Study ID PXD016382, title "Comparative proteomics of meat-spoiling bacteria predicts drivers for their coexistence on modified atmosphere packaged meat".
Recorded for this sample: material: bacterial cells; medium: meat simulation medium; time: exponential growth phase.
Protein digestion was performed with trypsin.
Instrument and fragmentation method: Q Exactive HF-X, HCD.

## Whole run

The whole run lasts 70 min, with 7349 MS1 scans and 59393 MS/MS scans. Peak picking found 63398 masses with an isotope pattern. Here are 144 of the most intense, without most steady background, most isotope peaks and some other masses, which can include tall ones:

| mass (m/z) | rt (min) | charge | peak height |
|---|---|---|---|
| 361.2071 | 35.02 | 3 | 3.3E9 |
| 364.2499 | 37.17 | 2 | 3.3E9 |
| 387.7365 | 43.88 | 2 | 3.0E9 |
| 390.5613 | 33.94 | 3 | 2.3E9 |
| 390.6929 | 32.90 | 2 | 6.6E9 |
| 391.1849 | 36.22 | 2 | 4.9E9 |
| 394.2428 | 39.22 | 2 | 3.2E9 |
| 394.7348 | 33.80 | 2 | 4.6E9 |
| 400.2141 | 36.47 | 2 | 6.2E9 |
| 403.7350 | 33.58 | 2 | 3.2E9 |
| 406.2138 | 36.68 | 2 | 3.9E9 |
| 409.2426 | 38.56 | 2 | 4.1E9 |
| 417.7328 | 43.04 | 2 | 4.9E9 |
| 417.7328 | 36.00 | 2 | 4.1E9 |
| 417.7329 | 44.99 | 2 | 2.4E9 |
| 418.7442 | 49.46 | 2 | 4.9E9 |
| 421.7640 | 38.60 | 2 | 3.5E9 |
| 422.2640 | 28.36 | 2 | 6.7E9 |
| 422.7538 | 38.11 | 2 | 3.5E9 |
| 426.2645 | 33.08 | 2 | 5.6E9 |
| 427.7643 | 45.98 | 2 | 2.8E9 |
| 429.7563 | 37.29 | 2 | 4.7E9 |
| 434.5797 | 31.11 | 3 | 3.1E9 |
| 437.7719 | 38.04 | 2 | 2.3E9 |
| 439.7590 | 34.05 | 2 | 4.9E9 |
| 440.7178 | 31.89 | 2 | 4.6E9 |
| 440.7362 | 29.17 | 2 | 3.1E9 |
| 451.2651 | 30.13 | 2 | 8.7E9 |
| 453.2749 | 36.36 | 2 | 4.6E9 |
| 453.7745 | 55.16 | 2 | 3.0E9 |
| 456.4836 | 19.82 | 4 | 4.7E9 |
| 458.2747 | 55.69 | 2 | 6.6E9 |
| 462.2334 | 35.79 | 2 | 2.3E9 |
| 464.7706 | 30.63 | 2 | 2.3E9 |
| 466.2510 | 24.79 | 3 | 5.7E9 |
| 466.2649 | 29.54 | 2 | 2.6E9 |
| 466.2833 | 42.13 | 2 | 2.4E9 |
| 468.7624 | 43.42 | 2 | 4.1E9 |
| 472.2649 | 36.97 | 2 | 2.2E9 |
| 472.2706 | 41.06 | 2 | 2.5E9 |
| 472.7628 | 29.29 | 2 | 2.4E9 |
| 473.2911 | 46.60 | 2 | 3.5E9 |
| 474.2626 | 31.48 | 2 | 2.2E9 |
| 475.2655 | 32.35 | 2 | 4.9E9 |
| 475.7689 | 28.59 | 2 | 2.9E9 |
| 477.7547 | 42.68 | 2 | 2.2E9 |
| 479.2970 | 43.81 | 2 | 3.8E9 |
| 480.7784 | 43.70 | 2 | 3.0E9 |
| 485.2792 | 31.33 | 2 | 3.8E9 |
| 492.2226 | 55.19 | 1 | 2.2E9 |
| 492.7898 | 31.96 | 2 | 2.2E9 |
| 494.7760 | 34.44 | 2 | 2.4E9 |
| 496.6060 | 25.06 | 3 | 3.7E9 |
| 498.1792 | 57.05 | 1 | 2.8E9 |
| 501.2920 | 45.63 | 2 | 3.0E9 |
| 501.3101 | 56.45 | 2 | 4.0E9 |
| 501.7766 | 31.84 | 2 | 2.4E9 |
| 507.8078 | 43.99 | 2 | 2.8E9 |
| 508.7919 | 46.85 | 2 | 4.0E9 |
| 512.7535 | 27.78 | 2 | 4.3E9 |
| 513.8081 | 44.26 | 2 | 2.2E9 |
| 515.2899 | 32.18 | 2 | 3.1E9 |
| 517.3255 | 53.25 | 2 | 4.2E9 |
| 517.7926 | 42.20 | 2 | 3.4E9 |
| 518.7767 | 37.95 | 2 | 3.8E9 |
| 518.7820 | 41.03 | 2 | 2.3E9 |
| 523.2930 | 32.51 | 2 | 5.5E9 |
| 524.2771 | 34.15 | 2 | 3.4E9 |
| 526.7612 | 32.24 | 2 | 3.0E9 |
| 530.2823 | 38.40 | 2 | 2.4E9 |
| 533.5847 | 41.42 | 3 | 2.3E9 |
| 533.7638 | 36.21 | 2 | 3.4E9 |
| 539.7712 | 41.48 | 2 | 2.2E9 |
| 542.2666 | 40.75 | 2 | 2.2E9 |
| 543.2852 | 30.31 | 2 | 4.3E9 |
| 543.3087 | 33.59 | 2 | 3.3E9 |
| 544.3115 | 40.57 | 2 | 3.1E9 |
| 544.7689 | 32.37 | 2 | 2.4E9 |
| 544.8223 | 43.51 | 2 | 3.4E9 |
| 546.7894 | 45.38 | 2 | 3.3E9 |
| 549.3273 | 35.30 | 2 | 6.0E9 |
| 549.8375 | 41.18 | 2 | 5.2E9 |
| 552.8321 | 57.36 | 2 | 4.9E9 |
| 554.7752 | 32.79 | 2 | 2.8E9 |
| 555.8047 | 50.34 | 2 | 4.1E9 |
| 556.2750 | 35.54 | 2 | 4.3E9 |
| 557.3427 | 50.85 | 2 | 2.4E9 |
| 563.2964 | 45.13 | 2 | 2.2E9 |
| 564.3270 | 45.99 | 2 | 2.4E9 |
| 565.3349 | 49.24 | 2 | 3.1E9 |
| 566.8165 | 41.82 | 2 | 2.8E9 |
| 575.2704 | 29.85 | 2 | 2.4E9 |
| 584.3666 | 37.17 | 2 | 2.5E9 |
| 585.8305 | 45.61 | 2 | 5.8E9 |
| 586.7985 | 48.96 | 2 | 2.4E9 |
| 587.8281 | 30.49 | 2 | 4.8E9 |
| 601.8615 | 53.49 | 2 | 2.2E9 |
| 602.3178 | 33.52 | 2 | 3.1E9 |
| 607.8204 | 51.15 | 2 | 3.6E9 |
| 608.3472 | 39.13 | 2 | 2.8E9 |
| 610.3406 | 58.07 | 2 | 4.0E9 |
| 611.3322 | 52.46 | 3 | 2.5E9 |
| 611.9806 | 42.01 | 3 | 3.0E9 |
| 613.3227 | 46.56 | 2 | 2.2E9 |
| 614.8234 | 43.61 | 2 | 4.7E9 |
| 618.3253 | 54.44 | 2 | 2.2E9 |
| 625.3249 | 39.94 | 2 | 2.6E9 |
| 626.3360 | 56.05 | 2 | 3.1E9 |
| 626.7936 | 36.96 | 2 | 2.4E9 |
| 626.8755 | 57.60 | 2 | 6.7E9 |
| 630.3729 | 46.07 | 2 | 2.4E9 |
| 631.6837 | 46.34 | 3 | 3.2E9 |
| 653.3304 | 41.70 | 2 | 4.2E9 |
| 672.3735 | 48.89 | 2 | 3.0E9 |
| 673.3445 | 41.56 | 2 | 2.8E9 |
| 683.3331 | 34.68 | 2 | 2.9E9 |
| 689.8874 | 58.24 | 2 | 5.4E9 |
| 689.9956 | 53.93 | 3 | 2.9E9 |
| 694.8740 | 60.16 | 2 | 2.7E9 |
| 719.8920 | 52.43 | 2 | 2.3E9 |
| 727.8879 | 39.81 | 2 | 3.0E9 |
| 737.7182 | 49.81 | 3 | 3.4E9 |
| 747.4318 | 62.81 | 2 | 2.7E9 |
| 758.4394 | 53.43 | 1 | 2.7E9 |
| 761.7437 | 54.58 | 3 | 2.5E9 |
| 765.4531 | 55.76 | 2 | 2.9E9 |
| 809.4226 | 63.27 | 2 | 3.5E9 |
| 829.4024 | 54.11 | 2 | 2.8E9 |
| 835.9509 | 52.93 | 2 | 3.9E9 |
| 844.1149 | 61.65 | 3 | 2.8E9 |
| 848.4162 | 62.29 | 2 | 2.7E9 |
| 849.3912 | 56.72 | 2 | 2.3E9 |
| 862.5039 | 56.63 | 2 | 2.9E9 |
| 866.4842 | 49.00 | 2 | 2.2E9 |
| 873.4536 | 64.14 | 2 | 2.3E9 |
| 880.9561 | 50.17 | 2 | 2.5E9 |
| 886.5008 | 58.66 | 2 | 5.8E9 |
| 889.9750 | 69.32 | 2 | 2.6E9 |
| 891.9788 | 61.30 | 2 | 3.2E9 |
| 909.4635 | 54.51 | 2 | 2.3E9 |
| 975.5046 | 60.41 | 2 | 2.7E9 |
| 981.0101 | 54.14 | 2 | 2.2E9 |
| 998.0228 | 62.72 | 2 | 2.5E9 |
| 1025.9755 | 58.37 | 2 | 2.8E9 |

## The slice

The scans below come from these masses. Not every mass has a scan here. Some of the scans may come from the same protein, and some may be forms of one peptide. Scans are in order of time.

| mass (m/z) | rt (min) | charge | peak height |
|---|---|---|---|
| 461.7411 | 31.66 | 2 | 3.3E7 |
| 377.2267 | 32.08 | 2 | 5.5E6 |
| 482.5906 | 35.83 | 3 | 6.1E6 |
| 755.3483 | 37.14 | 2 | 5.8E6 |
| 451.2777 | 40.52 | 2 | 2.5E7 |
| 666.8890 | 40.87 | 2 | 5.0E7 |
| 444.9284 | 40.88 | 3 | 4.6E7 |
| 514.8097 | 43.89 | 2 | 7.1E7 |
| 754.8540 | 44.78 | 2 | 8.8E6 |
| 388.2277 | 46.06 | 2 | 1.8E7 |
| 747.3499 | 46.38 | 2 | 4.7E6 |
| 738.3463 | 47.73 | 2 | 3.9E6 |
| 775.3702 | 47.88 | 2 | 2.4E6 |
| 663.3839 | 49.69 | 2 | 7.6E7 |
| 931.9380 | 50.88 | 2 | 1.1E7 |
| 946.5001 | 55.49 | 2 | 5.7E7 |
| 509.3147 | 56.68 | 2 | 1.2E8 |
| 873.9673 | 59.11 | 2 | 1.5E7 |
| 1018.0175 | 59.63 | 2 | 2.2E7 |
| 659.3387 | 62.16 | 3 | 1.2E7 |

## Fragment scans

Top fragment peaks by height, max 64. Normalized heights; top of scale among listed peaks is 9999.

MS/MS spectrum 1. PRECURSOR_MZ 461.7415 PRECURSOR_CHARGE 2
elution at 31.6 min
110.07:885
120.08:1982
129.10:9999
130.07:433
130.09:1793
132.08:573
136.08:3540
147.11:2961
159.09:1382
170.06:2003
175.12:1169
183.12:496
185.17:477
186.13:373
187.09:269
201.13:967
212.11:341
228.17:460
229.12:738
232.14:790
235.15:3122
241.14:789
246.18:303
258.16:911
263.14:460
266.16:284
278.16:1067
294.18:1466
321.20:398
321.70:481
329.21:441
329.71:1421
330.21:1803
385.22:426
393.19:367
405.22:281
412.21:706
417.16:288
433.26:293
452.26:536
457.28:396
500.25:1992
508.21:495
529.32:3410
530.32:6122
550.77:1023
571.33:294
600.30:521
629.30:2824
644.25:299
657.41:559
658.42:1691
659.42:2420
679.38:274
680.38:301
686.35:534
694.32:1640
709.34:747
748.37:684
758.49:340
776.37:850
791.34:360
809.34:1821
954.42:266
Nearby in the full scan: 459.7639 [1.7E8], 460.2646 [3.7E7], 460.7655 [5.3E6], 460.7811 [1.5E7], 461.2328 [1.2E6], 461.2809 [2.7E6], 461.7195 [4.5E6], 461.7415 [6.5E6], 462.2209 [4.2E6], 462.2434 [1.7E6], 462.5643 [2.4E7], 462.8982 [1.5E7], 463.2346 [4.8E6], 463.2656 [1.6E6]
Shortlist:
#1 RLDDEFK	95%
Labelled peaks: {"120.08": "F immonium", "129.10": "y_1-H2O", "130.09": "y_1-NH3", "147.11": "y_1", "294.18": "y_2", "405.22": "y_3-H2O", "500.25": "b_4", "629.30": "b_5", "748.37": "a_6", "776.37": "b_6"}

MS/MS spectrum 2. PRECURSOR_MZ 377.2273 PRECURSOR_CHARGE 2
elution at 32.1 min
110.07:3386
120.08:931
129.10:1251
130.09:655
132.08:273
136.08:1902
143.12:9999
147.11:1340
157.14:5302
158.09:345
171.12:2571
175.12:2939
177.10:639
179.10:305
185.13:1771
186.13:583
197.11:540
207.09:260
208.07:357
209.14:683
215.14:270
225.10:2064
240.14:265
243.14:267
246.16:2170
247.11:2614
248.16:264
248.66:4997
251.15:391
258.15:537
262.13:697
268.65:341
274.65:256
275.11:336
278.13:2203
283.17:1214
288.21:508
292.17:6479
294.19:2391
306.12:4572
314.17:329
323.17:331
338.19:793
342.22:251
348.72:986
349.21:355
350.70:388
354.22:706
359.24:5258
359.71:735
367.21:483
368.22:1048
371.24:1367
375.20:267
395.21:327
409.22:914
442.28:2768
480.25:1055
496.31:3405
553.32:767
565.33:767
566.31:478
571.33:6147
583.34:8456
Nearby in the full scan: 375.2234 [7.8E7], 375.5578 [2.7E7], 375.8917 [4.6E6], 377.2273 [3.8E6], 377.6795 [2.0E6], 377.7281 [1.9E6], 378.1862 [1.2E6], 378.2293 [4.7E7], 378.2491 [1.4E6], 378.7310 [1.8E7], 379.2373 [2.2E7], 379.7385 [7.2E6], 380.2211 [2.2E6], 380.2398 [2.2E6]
Shortlist: no peptide assigned

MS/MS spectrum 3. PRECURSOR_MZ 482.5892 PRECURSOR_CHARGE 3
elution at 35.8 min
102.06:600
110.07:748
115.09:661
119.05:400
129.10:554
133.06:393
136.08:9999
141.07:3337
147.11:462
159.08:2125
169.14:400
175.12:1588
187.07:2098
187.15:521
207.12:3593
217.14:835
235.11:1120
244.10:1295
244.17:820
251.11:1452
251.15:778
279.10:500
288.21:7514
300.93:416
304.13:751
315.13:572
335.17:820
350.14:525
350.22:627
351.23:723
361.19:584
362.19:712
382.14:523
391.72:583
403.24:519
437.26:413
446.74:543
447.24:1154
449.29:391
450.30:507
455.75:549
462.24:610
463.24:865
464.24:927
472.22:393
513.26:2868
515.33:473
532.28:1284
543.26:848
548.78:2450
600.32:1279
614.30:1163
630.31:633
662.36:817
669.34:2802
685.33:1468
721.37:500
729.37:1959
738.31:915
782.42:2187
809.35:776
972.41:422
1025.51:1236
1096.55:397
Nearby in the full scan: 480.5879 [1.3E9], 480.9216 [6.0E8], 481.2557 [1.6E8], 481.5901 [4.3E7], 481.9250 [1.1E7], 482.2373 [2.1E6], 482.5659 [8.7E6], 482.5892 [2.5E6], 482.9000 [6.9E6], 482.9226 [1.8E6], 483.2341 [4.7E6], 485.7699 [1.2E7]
Shortlist:
#1 RADEAAAVM[Oxidation]GLTPK	90%
Labelled peaks: {"102.06": "E immonium", "129.10": "y_1-H2O", "147.11": "y_1", "244.17": "y_2", "472.22": "b_4", "543.26": "b_5", "614.30": "b_6", "662.36": "y_6", "685.33": "b_7"}

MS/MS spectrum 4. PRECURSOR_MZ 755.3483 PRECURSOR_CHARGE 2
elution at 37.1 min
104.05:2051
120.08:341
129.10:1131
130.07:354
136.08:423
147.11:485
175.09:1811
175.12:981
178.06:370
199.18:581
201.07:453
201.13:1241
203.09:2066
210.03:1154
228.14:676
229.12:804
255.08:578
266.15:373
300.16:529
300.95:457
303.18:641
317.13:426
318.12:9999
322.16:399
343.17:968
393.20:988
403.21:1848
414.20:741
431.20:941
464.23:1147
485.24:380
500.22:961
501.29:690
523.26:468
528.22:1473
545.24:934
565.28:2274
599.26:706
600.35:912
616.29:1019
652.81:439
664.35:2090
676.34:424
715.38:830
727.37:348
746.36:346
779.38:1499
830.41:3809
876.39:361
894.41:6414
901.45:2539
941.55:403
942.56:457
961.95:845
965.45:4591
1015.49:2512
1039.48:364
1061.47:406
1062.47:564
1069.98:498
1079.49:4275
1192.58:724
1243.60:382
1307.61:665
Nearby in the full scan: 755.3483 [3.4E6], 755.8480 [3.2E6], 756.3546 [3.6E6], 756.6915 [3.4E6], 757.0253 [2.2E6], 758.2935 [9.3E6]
Shortlist:
#1 MADLNAN[Deamidated]DVTAAM[Oxidation]R	99%
Labelled peaks: {"104.05": "M immonium", "175.09": "a_2", "175.12": "y_1", "201.13": "VT internal", "203.09": "b_2", "228.14": "LN internal", "229.12": "DL internal", "300.16": "ADL internal", "318.12": "b_3", "322.16": "y_2", "343.17": "DLN internal", "393.20": "y_3", "403.21": "a_4", "414.20": "ADLN internal", "431.20": "b_4", "464.23": "y_4", "501.29": "y_5-CH4SO", "528.22": "b_5-NH3", "545.24": "b_5", "565.28": "y_5", "599.26": "b_6-NH3", "600.35": "y_6-CH4SO", "616.29": "b_6", "664.35": "y_6", "715.38": "y_7-CH4SO", "779.38": "y_7", "830.41": "y_8-CH4SO", "876.39": "y_8-H2O", "894.41": "y_8", "901.45": "y_9-CH4SO", "965.45": "y_9", "1015.49": "y_10-CH4SO", "1061.47": "y_10-H2O", "1062.47": "y_10-NH3", "1079.49": "y_10", "1192.58": "y_11", "1243.60": "y_12-CH4SO", "1307.61": "y_12"}

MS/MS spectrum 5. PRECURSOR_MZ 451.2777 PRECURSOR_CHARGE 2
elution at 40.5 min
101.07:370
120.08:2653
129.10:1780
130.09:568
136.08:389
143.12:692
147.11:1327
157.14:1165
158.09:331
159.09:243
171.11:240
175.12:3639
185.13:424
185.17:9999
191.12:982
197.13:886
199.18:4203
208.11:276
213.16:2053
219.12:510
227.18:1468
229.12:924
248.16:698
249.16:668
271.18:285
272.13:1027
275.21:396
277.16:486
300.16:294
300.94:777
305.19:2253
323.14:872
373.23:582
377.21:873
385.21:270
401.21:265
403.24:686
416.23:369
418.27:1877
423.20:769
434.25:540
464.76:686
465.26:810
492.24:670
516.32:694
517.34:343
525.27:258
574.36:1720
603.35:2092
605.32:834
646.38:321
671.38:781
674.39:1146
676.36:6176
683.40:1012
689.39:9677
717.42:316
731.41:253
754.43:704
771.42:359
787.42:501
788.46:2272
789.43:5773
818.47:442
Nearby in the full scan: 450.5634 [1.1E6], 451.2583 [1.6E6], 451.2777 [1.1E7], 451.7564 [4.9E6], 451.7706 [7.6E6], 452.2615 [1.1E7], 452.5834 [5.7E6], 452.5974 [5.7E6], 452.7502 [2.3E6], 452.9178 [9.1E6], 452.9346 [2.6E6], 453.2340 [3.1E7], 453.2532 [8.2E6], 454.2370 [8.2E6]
Shortlist:
#1 LVDEGKIK	35%
#2 LVDEGKLK	35%
Labelled peaks (first sequence): {"129.10": "y_1-H2O", "130.09": "y_1-NH3", "147.11": "y_1", "185.17": "a_2", "213.16": "b_2", "574.36": "y_5", "671.38": "y_6-H2O", "689.39": "y_6", "788.46": "y_7"}
Likely also present: ILALDTEK, charge 2, m/z 451.77; its peaks: b_2 227.18, y_3 377.21, y_4 492.24, y_5 605.32, y_6 676.36

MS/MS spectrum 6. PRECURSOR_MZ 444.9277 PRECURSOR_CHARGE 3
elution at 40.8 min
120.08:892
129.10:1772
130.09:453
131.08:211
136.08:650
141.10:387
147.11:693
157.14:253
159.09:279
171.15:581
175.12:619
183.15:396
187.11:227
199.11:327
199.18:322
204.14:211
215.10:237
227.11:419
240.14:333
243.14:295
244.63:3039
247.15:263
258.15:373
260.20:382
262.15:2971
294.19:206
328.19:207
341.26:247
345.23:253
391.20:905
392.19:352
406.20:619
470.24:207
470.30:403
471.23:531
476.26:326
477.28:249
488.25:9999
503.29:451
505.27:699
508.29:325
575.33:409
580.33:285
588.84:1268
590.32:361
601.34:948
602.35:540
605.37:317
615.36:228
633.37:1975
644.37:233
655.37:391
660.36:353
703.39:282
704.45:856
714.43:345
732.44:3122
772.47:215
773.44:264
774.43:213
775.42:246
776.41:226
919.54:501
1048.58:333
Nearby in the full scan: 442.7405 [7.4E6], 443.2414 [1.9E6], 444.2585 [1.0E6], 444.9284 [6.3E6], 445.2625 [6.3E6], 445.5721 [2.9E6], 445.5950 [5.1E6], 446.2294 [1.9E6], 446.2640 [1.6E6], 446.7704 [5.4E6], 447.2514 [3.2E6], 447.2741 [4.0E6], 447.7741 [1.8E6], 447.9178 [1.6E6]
Shortlist:
#1 KVIEYVIPESR	99%
Labelled peaks: {"136.08": "Y immonium", "175.12": "y_1", "199.11": "PE-CO internal", "227.11": "PE internal", "243.14": "IE internal", "244.63": "y_4^2", "262.15": "y_2", "341.26": "b_3", "391.20": "y_3", "406.20": "IEY internal", "470.24": "y_4-H2O", "470.30": "b_4", "471.23": "y_4-NH3", "488.25": "y_4", "505.27": "VIEY internal", "601.34": "y_5", "605.37": "a_5", "615.36": "b_5-H2O", "633.37": "b_5", "704.45": "a_6", "714.43": "b_6-H2O", "732.44": "b_6"}

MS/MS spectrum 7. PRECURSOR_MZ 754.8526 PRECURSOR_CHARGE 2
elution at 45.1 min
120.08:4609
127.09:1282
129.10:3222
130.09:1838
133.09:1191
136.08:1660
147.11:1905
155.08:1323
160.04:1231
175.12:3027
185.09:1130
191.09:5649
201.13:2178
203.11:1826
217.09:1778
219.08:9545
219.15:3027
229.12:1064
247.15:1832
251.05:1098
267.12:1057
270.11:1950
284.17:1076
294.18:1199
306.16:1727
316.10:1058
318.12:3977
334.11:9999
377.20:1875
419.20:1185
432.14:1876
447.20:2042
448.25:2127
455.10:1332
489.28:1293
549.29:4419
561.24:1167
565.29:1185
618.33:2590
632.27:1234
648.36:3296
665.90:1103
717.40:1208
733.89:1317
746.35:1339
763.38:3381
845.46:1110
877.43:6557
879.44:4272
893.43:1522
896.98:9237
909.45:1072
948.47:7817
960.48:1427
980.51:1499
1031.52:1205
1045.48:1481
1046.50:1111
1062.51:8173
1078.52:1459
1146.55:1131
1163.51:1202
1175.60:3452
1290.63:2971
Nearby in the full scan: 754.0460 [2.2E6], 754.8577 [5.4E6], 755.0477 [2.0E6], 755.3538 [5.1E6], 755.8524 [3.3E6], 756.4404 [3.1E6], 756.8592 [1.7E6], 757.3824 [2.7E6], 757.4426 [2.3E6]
Shortlist:
#1 M[Oxidation]ADLNANDVTAAMR	99%
Labelled peaks: {"155.08": "b_2-CH4SO", "175.12": "y_1", "191.09": "a_2", "201.13": "VT internal", "219.08": "b_2", "229.12": "DL internal", "270.11": "b_3-CH4SO", "306.16": "y_2", "316.10": "b_3-H2O", "334.11": "b_3", "377.20": "y_3", "419.20": "a_4", "447.20": "b_4", "549.29": "y_5", "561.24": "b_5", "648.36": "y_6", "763.38": "y_7", "877.43": "y_8", "948.47": "y_9", "1045.48": "y_10-NH3", "1062.51": "y_10", "1175.60": "y_11", "1290.63": "y_12"}

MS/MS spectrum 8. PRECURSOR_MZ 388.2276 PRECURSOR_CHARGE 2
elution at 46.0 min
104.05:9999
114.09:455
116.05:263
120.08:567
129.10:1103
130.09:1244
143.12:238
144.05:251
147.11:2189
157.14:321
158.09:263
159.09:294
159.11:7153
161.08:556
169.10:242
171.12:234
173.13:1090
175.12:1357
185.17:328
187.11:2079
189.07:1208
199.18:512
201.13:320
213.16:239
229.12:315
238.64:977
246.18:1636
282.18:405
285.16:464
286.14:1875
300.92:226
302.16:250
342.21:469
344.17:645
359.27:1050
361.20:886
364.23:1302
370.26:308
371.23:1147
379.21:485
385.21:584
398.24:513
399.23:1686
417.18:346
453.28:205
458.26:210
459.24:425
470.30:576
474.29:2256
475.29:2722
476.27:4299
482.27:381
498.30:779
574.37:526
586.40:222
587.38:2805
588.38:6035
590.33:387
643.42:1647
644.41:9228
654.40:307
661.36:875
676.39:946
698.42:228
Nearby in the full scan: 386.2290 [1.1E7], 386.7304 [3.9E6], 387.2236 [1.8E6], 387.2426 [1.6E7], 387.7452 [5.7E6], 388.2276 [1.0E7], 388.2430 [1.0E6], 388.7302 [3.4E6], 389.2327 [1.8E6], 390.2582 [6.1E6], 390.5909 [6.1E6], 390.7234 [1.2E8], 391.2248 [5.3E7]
Shortlist:
#1 GLDMLVK	50%
Labelled peaks: {"104.05": "M immonium", "129.10": "y_1-H2O", "130.09": "y_1-NH3", "143.12": "a_2", "147.11": "y_1", "171.12": "b_2", "246.18": "y_2", "286.14": "b_3", "359.27": "y_3", "417.18": "b_4"}

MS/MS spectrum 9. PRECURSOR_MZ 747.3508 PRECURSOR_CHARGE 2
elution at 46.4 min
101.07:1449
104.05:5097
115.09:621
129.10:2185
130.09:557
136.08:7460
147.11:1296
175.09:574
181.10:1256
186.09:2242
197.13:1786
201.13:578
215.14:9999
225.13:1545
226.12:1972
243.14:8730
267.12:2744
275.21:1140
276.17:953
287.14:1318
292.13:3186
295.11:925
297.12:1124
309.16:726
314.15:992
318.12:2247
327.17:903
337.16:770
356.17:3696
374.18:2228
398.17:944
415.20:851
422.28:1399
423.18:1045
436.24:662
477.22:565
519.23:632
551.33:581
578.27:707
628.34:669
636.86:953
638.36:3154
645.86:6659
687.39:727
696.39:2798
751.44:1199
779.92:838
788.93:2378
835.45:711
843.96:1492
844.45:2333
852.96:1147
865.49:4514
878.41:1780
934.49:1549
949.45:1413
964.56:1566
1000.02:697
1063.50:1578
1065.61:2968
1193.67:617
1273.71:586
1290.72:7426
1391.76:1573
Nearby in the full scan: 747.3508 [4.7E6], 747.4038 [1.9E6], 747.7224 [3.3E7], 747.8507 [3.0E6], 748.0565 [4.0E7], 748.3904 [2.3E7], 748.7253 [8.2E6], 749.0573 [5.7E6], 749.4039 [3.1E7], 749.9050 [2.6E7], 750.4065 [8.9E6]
Shortlist:
#1 MADLNAN[Deamidated]DVTAAMR	45%
Labelled peaks: {"104.05": "M immonium", "175.09": "a_2", "318.12": "b_3", "878.41": "y_8", "949.45": "y_9", "1063.50": "y_10"}

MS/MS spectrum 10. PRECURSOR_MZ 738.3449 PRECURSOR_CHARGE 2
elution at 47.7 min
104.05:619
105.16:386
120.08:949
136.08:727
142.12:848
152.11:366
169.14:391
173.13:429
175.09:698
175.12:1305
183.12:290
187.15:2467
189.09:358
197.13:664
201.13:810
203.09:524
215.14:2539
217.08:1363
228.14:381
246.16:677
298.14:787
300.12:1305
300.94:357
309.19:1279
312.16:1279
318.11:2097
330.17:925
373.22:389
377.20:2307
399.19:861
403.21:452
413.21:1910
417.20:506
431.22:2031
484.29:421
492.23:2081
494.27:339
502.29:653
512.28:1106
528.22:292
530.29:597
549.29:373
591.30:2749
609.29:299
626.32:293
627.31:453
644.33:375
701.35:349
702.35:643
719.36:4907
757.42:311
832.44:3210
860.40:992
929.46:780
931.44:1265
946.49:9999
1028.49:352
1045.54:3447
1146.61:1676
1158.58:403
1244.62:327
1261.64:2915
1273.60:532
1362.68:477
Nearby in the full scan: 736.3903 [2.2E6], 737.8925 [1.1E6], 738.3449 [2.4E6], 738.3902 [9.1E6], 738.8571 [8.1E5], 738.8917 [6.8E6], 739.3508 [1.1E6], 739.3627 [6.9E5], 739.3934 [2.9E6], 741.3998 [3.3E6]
Shortlist:
#1 MADLNAN[Ammonia-loss]DVTAAMR	35%
Labelled peaks: {"104.05": "M immonium", "175.09": "a_2", "175.12": "y_1", "203.09": "b_2", "318.11": "b_3", "377.20": "y_3", "528.22": "b_5-NH3", "549.29": "y_5", "860.40": "y_8", "931.44": "y_9", "1158.58": "y_11", "1273.60": "y_12"}

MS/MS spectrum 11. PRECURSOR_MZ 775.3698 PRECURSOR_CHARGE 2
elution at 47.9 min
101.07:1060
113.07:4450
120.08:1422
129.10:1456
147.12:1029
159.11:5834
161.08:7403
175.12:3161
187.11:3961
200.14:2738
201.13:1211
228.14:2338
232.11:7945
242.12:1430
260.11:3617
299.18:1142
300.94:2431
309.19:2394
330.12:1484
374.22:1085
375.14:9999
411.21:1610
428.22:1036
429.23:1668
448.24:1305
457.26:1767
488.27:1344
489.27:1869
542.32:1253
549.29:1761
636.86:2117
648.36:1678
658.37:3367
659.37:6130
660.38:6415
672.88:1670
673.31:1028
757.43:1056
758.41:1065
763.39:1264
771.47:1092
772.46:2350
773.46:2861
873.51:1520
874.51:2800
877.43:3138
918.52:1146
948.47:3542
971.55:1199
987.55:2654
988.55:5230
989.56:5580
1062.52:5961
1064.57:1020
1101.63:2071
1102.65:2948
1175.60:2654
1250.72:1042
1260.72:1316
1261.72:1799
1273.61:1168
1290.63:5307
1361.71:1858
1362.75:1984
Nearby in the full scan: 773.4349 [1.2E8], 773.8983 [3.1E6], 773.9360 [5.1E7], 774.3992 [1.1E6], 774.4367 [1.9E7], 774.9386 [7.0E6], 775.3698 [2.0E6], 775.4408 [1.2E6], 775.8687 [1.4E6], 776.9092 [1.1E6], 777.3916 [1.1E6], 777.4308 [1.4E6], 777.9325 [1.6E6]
Against scan 7, this peptide measures about 41.03 Da heavier. Recurring here: that scan's y_5, y_6, y_7, y_8, y_9, y_10, y_11 and y_12. Moved by the same mass: that scan's b_3 to 375.14.
Shortlist:
#1 [Carbamidomethyl]-MADLNANDVTAAMR	50%
#2 M[Carbamidomethyl]ADLNANDVTAAMR	15%
Labelled peaks (first sequence): {"161.08": "a_1", "175.12": "y_1", "232.11": "a_2", "299.18": "LNA internal", "375.14": "b_3", "448.24": "y_4", "549.29": "y_5", "648.36": "y_6", "673.31": "b_6", "763.39": "y_7", "877.43": "y_8", "948.47": "y_9", "1062.52": "y_10", "1175.60": "y_11", "1273.61": "y_12-NH3", "1290.63": "y_12"}

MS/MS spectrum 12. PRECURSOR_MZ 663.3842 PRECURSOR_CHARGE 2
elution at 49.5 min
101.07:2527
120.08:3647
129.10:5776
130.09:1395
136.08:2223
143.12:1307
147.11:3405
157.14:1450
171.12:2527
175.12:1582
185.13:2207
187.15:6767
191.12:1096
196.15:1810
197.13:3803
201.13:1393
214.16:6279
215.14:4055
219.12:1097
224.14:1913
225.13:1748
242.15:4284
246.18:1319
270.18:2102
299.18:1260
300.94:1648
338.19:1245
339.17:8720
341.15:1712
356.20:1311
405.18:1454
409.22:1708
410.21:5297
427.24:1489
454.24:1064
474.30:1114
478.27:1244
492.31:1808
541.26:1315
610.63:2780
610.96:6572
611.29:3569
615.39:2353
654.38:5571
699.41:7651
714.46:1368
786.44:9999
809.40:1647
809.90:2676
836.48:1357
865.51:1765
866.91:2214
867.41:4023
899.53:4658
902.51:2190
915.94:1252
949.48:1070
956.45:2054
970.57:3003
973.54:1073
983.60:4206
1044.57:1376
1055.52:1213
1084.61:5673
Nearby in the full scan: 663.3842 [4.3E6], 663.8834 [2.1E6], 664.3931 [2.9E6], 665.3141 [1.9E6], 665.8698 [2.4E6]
Shortlist:
#1 QLNALSPQDLVK	99%
Labelled peaks: {"101.07": "a_1", "129.10": "y_1-H2O", "130.09": "y_1-NH3", "147.11": "y_1", "157.14": "AL-CO internal", "185.13": "AL internal", "201.13": "LS internal", "214.16": "a_2", "224.14": "b_2-H2O", "225.13": "b_2-NH3", "242.15": "b_2", "246.18": "y_2", "299.18": "LNA internal", "338.19": "b_3-H2O", "339.17": "b_3-NH3", "341.15": "PQD internal", "356.20": "b_3", "409.22": "b_4-H2O", "410.21": "b_4-NH3", "427.24": "b_4", "454.24": "PQDL internal", "474.30": "y_4", "654.38": "prec-H2O^2", "699.41": "y_6", "786.44": "y_7", "899.53": "y_8", "949.48": "b_9-H2O", "970.57": "y_9", "1084.61": "y_10"}

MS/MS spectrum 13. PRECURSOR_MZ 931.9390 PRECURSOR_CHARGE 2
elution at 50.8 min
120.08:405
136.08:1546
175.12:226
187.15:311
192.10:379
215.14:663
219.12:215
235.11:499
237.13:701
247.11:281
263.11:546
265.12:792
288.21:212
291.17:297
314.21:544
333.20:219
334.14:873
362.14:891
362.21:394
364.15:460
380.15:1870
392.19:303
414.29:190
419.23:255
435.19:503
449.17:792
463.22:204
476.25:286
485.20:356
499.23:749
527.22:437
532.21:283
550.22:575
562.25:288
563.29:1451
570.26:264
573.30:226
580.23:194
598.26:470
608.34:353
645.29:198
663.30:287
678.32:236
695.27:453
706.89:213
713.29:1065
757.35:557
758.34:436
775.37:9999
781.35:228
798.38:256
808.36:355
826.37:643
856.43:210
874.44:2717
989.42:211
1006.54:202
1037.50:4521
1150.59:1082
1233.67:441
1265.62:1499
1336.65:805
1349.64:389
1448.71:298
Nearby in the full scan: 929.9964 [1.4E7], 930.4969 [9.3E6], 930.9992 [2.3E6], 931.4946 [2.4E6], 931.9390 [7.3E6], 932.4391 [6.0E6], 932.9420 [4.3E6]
Shortlist:
#1 YTDFADIYVPDSNAGSK	99%
Labelled peaks: {"120.08": "F immonium", "136.08": "Y immonium", "219.12": "FA internal", "235.11": "DF-CO internal", "237.13": "a_2", "247.11": "b_2-H2O", "263.11": "DF internal", "265.12": "b_2", "291.17": "y_3", "334.14": "DFA internal", "362.14": "b_3-H2O", "362.21": "y_4", "364.15": "TDF internal", "380.15": "b_3", "392.19": "DIY internal", "435.19": "TDFA internal", "449.17": "DFAD internal", "463.22": "ADIY internal", "476.25": "y_5", "499.23": "a_4", "527.22": "b_4", "563.29": "y_6", "570.26": "a_5", "598.26": "b_5", "678.32": "y_7", "695.27": "b_6-H2O", "713.29": "b_6", "757.35": "y_8-H2O", "758.34": "y_8-NH3", "775.37": "y_8", "798.38": "a_7", "808.36": "b_7-H2O", "826.37": "b_7", "856.43": "y_9-H2O", "874.44": "y_9", "1037.50": "y_10", "1150.59": "y_11", "1265.62": "y_12", "1336.65": "y_13"}

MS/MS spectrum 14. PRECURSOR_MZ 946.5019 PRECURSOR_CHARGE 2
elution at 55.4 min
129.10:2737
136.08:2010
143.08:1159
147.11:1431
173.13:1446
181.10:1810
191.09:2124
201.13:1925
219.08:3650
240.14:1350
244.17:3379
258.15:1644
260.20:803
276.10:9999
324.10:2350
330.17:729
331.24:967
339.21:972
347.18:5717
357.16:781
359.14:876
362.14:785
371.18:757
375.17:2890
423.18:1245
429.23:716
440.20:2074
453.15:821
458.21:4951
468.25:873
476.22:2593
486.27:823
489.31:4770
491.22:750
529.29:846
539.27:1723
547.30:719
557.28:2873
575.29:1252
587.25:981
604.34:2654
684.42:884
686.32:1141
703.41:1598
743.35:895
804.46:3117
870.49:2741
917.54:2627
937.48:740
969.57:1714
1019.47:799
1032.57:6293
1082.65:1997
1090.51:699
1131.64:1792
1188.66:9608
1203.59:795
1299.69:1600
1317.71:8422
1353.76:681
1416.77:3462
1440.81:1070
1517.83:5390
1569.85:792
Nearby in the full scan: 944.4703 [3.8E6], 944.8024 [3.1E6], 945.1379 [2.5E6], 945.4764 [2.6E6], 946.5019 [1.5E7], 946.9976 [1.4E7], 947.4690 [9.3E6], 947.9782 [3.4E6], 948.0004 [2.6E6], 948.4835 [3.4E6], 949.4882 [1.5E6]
Shortlist:
#1 SMGVTVEGVDLTVDGTAIK	99%
Labelled peaks: {"129.10": "y_1-H2O", "147.11": "y_1", "173.13": "VT-CO internal", "191.09": "a_2", "201.13": "VT internal", "219.08": "b_2", "240.14": "GVT-H2O internal", "258.15": "GVT internal", "260.20": "y_2", "276.10": "b_3", "330.17": "TVE internal", "331.24": "y_3", "347.18": "a_4", "357.16": "b_4-H2O", "375.17": "b_4", "458.21": "b_5-H2O", "476.22": "b_5", "489.31": "y_5", "547.30": "a_6", "557.28": "b_6-H2O", "575.29": "b_6", "604.34": "y_6", "686.32": "b_7-H2O", "703.41": "y_7", "743.35": "b_8-H2O", "804.46": "y_8", "917.54": "y_9", "1032.57": "y_10", "1131.64": "y_11", "1188.66": "y_12", "1299.69": "y_13-H2O", "1317.71": "y_13", "1416.77": "y_14", "1517.83": "y_15"}

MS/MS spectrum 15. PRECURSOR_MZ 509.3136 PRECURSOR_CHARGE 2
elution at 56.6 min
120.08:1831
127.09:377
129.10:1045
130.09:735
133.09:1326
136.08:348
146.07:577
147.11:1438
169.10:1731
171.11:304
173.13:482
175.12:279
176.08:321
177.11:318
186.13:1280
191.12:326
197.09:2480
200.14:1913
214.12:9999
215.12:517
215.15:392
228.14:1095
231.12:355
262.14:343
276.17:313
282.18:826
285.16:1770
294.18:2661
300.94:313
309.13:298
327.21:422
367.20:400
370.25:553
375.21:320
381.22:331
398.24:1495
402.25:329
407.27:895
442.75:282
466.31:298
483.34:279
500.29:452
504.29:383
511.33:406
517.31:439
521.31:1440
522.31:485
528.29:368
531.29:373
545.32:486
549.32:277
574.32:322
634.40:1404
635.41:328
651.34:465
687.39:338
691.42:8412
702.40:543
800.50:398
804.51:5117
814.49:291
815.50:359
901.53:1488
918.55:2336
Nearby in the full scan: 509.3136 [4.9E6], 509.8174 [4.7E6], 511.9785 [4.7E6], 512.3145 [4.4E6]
Shortlist:
#1 VNIGLNLFK	99%
Labelled peaks: {"120.08": "F immonium", "129.10": "y_1-H2O", "130.09": "y_1-NH3", "147.11": "y_1", "171.11": "IG internal", "186.13": "a_2", "197.09": "b_2-NH3", "200.14": "NI-CO internal", "214.12": "b_2", "215.12": "b_2 iso1", "228.14": "NI internal", "276.17": "y_2-H2O", "285.16": "NIG internal", "294.18": "y_2", "327.21": "b_3", "367.20": "b_4-NH3", "375.21": "NLF internal", "398.24": "NIGL internal", "407.27": "y_3", "504.29": "y_4-NH3", "521.31": "y_4", "634.40": "y_5", "691.42": "y_6", "804.51": "y_7", "901.53": "y_8-NH3", "918.55": "y_8"}

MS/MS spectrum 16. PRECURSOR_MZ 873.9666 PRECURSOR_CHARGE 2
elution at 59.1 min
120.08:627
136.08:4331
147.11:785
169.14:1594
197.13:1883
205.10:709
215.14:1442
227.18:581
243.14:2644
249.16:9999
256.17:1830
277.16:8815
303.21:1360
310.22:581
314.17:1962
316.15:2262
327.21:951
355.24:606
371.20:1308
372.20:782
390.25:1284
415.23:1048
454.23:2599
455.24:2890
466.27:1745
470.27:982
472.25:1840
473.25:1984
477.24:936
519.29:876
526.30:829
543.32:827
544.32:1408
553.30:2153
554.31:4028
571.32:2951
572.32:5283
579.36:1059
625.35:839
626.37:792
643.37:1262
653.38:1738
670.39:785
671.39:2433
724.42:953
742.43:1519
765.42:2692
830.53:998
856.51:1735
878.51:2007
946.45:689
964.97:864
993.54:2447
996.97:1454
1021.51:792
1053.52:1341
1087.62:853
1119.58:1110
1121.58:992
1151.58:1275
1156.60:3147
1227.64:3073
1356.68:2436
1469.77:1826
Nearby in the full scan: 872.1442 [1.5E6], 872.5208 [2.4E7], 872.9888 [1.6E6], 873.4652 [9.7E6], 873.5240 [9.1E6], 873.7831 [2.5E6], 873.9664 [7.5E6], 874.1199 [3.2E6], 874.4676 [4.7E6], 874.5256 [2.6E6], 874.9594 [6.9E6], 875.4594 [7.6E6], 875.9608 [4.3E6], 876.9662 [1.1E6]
Shortlist:
#1 YIIEAYDLGELYGVK picked at isotope +1	99%
Labelled peaks: {"136.08": "Y immonium", "147.11": "y_1", "215.14": "IE-CO internal", "227.18": "II internal", "243.14": "IE internal", "249.16": "a_2", "277.16": "b_2", "303.21": "y_3", "314.17": "IEA internal", "390.25": "b_3", "466.27": "y_4", "477.24": "IEAY internal", "519.29": "b_4", "572.32": "b_5-H2O", "579.36": "y_5", "765.42": "y_7", "878.51": "y_8", "993.54": "y_9", "1156.60": "y_10", "1227.64": "y_11", "1356.68": "y_12", "1469.77": "y_13"}

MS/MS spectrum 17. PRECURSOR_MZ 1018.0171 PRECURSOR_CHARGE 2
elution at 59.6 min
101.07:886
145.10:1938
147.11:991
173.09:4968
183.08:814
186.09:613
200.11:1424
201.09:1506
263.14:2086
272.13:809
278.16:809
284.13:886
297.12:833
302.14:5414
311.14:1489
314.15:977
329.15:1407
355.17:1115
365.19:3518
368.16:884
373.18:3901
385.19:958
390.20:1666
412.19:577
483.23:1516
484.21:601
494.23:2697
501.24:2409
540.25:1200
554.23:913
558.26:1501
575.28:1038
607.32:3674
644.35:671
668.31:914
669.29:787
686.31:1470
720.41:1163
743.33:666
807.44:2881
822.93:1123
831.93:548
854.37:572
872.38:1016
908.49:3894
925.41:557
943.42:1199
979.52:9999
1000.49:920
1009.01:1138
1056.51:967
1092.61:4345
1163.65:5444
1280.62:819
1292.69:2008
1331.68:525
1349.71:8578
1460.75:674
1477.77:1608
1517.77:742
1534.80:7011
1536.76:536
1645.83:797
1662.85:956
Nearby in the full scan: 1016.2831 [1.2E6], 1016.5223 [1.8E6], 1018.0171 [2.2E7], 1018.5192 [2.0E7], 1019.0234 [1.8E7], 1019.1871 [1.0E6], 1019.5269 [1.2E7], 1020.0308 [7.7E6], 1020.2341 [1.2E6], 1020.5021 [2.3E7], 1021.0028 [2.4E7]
Shortlist:
#1 TAEAQGQGEAIATSILESMK	99%
Labelled peaks: {"101.07": "Q immonium", "145.10": "a_2", "147.11": "y_1", "173.09": "b_2", "183.08": "AE-H2O internal", "186.09": "QG internal", "200.11": "AQ internal", "201.09": "AE internal", "272.13": "AEA internal", "278.16": "y_2", "284.13": "b_3-H2O", "302.14": "b_3", "311.14": "EAQ-H2O internal", "314.15": "QGQ internal", "329.15": "EAQ internal", "355.17": "b_4-H2O", "365.19": "y_3", "373.18": "b_4", "385.19": "AQGQ internal", "484.21": "b_5-NH3", "494.23": "y_4", "501.24": "b_5", "540.25": "b_6-H2O", "558.26": "b_6", "607.32": "y_5", "668.31": "b_7-H2O", "669.29": "b_7-NH3", "686.31": "b_7", "720.41": "y_6", "743.33": "b_8", "807.44": "y_7", "822.93": "y_16-H2O^2", "831.93": "y_16^2", "854.37": "b_9-H2O", "872.38": "b_9", "908.49": "y_8", "925.41": "b_10-H2O", "943.42": "b_10", "979.52": "y_9", "1009.01": "prec-H2O^2", "1056.51": "b_11", "1092.61": "y_10", "1163.65": "y_11", "1292.69": "y_12", "1349.71": "y_13", "1460.75": "y_14-NH3", "1477.77": "y_14", "1517.77": "y_15-NH3", "1534.80": "y_15", "1645.83": "y_16-NH3", "1662.85": "y_16"}

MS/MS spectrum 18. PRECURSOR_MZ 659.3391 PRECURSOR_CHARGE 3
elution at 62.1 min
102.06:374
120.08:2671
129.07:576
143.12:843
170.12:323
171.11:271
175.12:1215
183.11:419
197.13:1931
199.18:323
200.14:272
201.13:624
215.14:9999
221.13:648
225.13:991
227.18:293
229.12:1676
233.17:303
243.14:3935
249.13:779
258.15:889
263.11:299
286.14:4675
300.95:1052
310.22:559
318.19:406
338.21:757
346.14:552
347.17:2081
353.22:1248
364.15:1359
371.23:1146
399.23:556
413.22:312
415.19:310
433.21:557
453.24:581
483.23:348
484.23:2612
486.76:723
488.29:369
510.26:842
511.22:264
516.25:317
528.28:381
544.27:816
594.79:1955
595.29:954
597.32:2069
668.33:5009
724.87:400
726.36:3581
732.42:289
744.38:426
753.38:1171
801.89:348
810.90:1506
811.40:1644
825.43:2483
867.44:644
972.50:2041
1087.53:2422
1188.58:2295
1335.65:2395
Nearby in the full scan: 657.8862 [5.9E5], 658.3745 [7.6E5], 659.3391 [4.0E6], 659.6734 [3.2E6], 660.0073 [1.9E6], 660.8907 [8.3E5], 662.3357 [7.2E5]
Shortlist:
#1 EIIDGIFTDFVELHGDR	99%
Labelled peaks: {"102.06": "a_1", "120.08": "F immonium", "143.12": "GI-CO internal", "171.11": "GI internal", "175.12": "y_1", "199.18": "II-CO internal", "201.13": "ID-CO internal", "215.14": "a_2", "221.13": "FT-CO internal", "225.13": "b_2-H2O", "227.18": "II internal", "229.12": "ID internal", "243.14": "b_2", "249.13": "FT internal", "263.11": "DF internal", "286.14": "IDG internal", "318.19": "GIF internal", "338.21": "b_3-H2O", "346.14": "FTD-H2O internal", "347.17": "y_3", "364.15": "FTD internal", "399.23": "IIDG internal", "413.22": "y_7^2", "433.21": "DGIF internal", "453.24": "b_4-H2O", "484.23": "y_4", "486.76": "y_8^2", "510.26": "b_5-H2O", "528.28": "b_5", "544.27": "y_9^2", "594.79": "y_10^2", "597.32": "y_5", "668.33": "y_11^2", "724.87": "y_12^2", "726.36": "y_6", "744.38": "y_13-H2O^2", "753.38": "y_13^2", "801.89": "y_14-H2O^2", "810.90": "y_14^2", "811.40": "y_14^2 iso1", "825.43": "y_7", "867.44": "y_15^2", "972.50": "y_8", "1087.53": "y_9", "1188.58": "y_10", "1335.65": "y_11"}

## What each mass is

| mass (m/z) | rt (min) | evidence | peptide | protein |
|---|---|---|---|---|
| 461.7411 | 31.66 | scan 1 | RLDDEFK | acetyl-CoA carboxytransferase (A0A9Q3XSR4) |
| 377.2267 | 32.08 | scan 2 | unknown | - |
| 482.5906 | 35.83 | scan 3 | RADEAAAVM[Oxidation]GLTPK | acetyl-CoA carboxytransferase (A0A9Q3XSR4) |
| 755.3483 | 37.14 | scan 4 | MADLNAN[Deamidated]DVTAAM[Oxidation]R | rplK |
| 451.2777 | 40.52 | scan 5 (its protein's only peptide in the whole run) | LVDEGKIK (only a guess) | Beta-lactamase family protein (A0AAW8RCJ2), if the peptide is right (rests on one peptide) |
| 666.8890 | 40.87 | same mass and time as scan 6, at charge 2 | KVIEYVIPESR | acetyl-CoA carboxytransferase (A0A9Q3XSR4) |
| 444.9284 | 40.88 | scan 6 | KVIEYVIPESR | acetyl-CoA carboxytransferase (A0A9Q3XSR4) |
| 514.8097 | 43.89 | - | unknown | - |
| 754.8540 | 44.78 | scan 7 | M[Oxidation]ADLNANDVTAAMR | rplK |
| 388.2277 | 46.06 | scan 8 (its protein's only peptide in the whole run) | GLDMLVK (only a guess) | GntR family transcriptional regulator (A0AAW9K8V1), if the peptide is right (rests on one peptide) |
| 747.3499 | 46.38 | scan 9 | MADLNAN[Deamidated]DVTAAMR (only a guess) | rplK, if the peptide is right |
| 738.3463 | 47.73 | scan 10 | MADLNAN[Ammonia-loss]DVTAAMR (only a guess) | rplK, if the peptide is right |
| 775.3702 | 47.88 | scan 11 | [Carbamidomethyl]-MADLNANDVTAAMR (uncertain) | rplK, if the peptide is right |
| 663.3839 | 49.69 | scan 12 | QLNALSPQDLVK | acetyl-CoA carboxytransferase (A0A9Q3XSR4) |
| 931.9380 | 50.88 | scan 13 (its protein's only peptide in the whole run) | YTDFADIYVPDSNAGSK | Uncharacterized protein (A0A9Q3SWC9) (rests on one peptide) |
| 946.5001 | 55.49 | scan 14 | SMGVTVEGVDLTVDGTAIK | rplK |
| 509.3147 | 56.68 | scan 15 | VNIGLNLFK | acetyl-CoA carboxytransferase (A0A9Q3XSR4) |
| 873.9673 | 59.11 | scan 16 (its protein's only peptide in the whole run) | YIIEAYDLGELYGVK picked at isotope +1 | Uncharacterized protein (A0A9Q3SWC9) (rests on one peptide) |
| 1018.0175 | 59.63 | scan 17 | TAEAQGQGEAIATSILESMK | acetyl-CoA carboxytransferase (A0A9Q3XSR4) |
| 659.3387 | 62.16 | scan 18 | EIIDGIFTDFVELHGDR | acetyl-CoA carboxytransferase (A0A9Q3XSR4) |

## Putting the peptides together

- Scans 1, 3, 6, 12, 15, 17 and 18: 7 peptides of acetyl-CoA carboxytransferase (C122C_0891, A0A9Q3XSR4). These scans cover residues 2-10, 31-47, 125-144, 197-210, 216-226 and 238-256 of its 265 residues.
- Scans 4, 7 and 14: 2 peptides of Large ribosomal subunit protein uL11 (rplK, A0A9Q3XTG7). These scans cover residues 111-124 and 132-150 of its 154 residues. Scans 9, 10 and 11 may belong here too.
- Scans 13 and 16: 2 peptides of Uncharacterized protein (C122C_1368, A0A9Q3SWC9). These scans cover residues 20-36 and 42-56 of its 85 residues.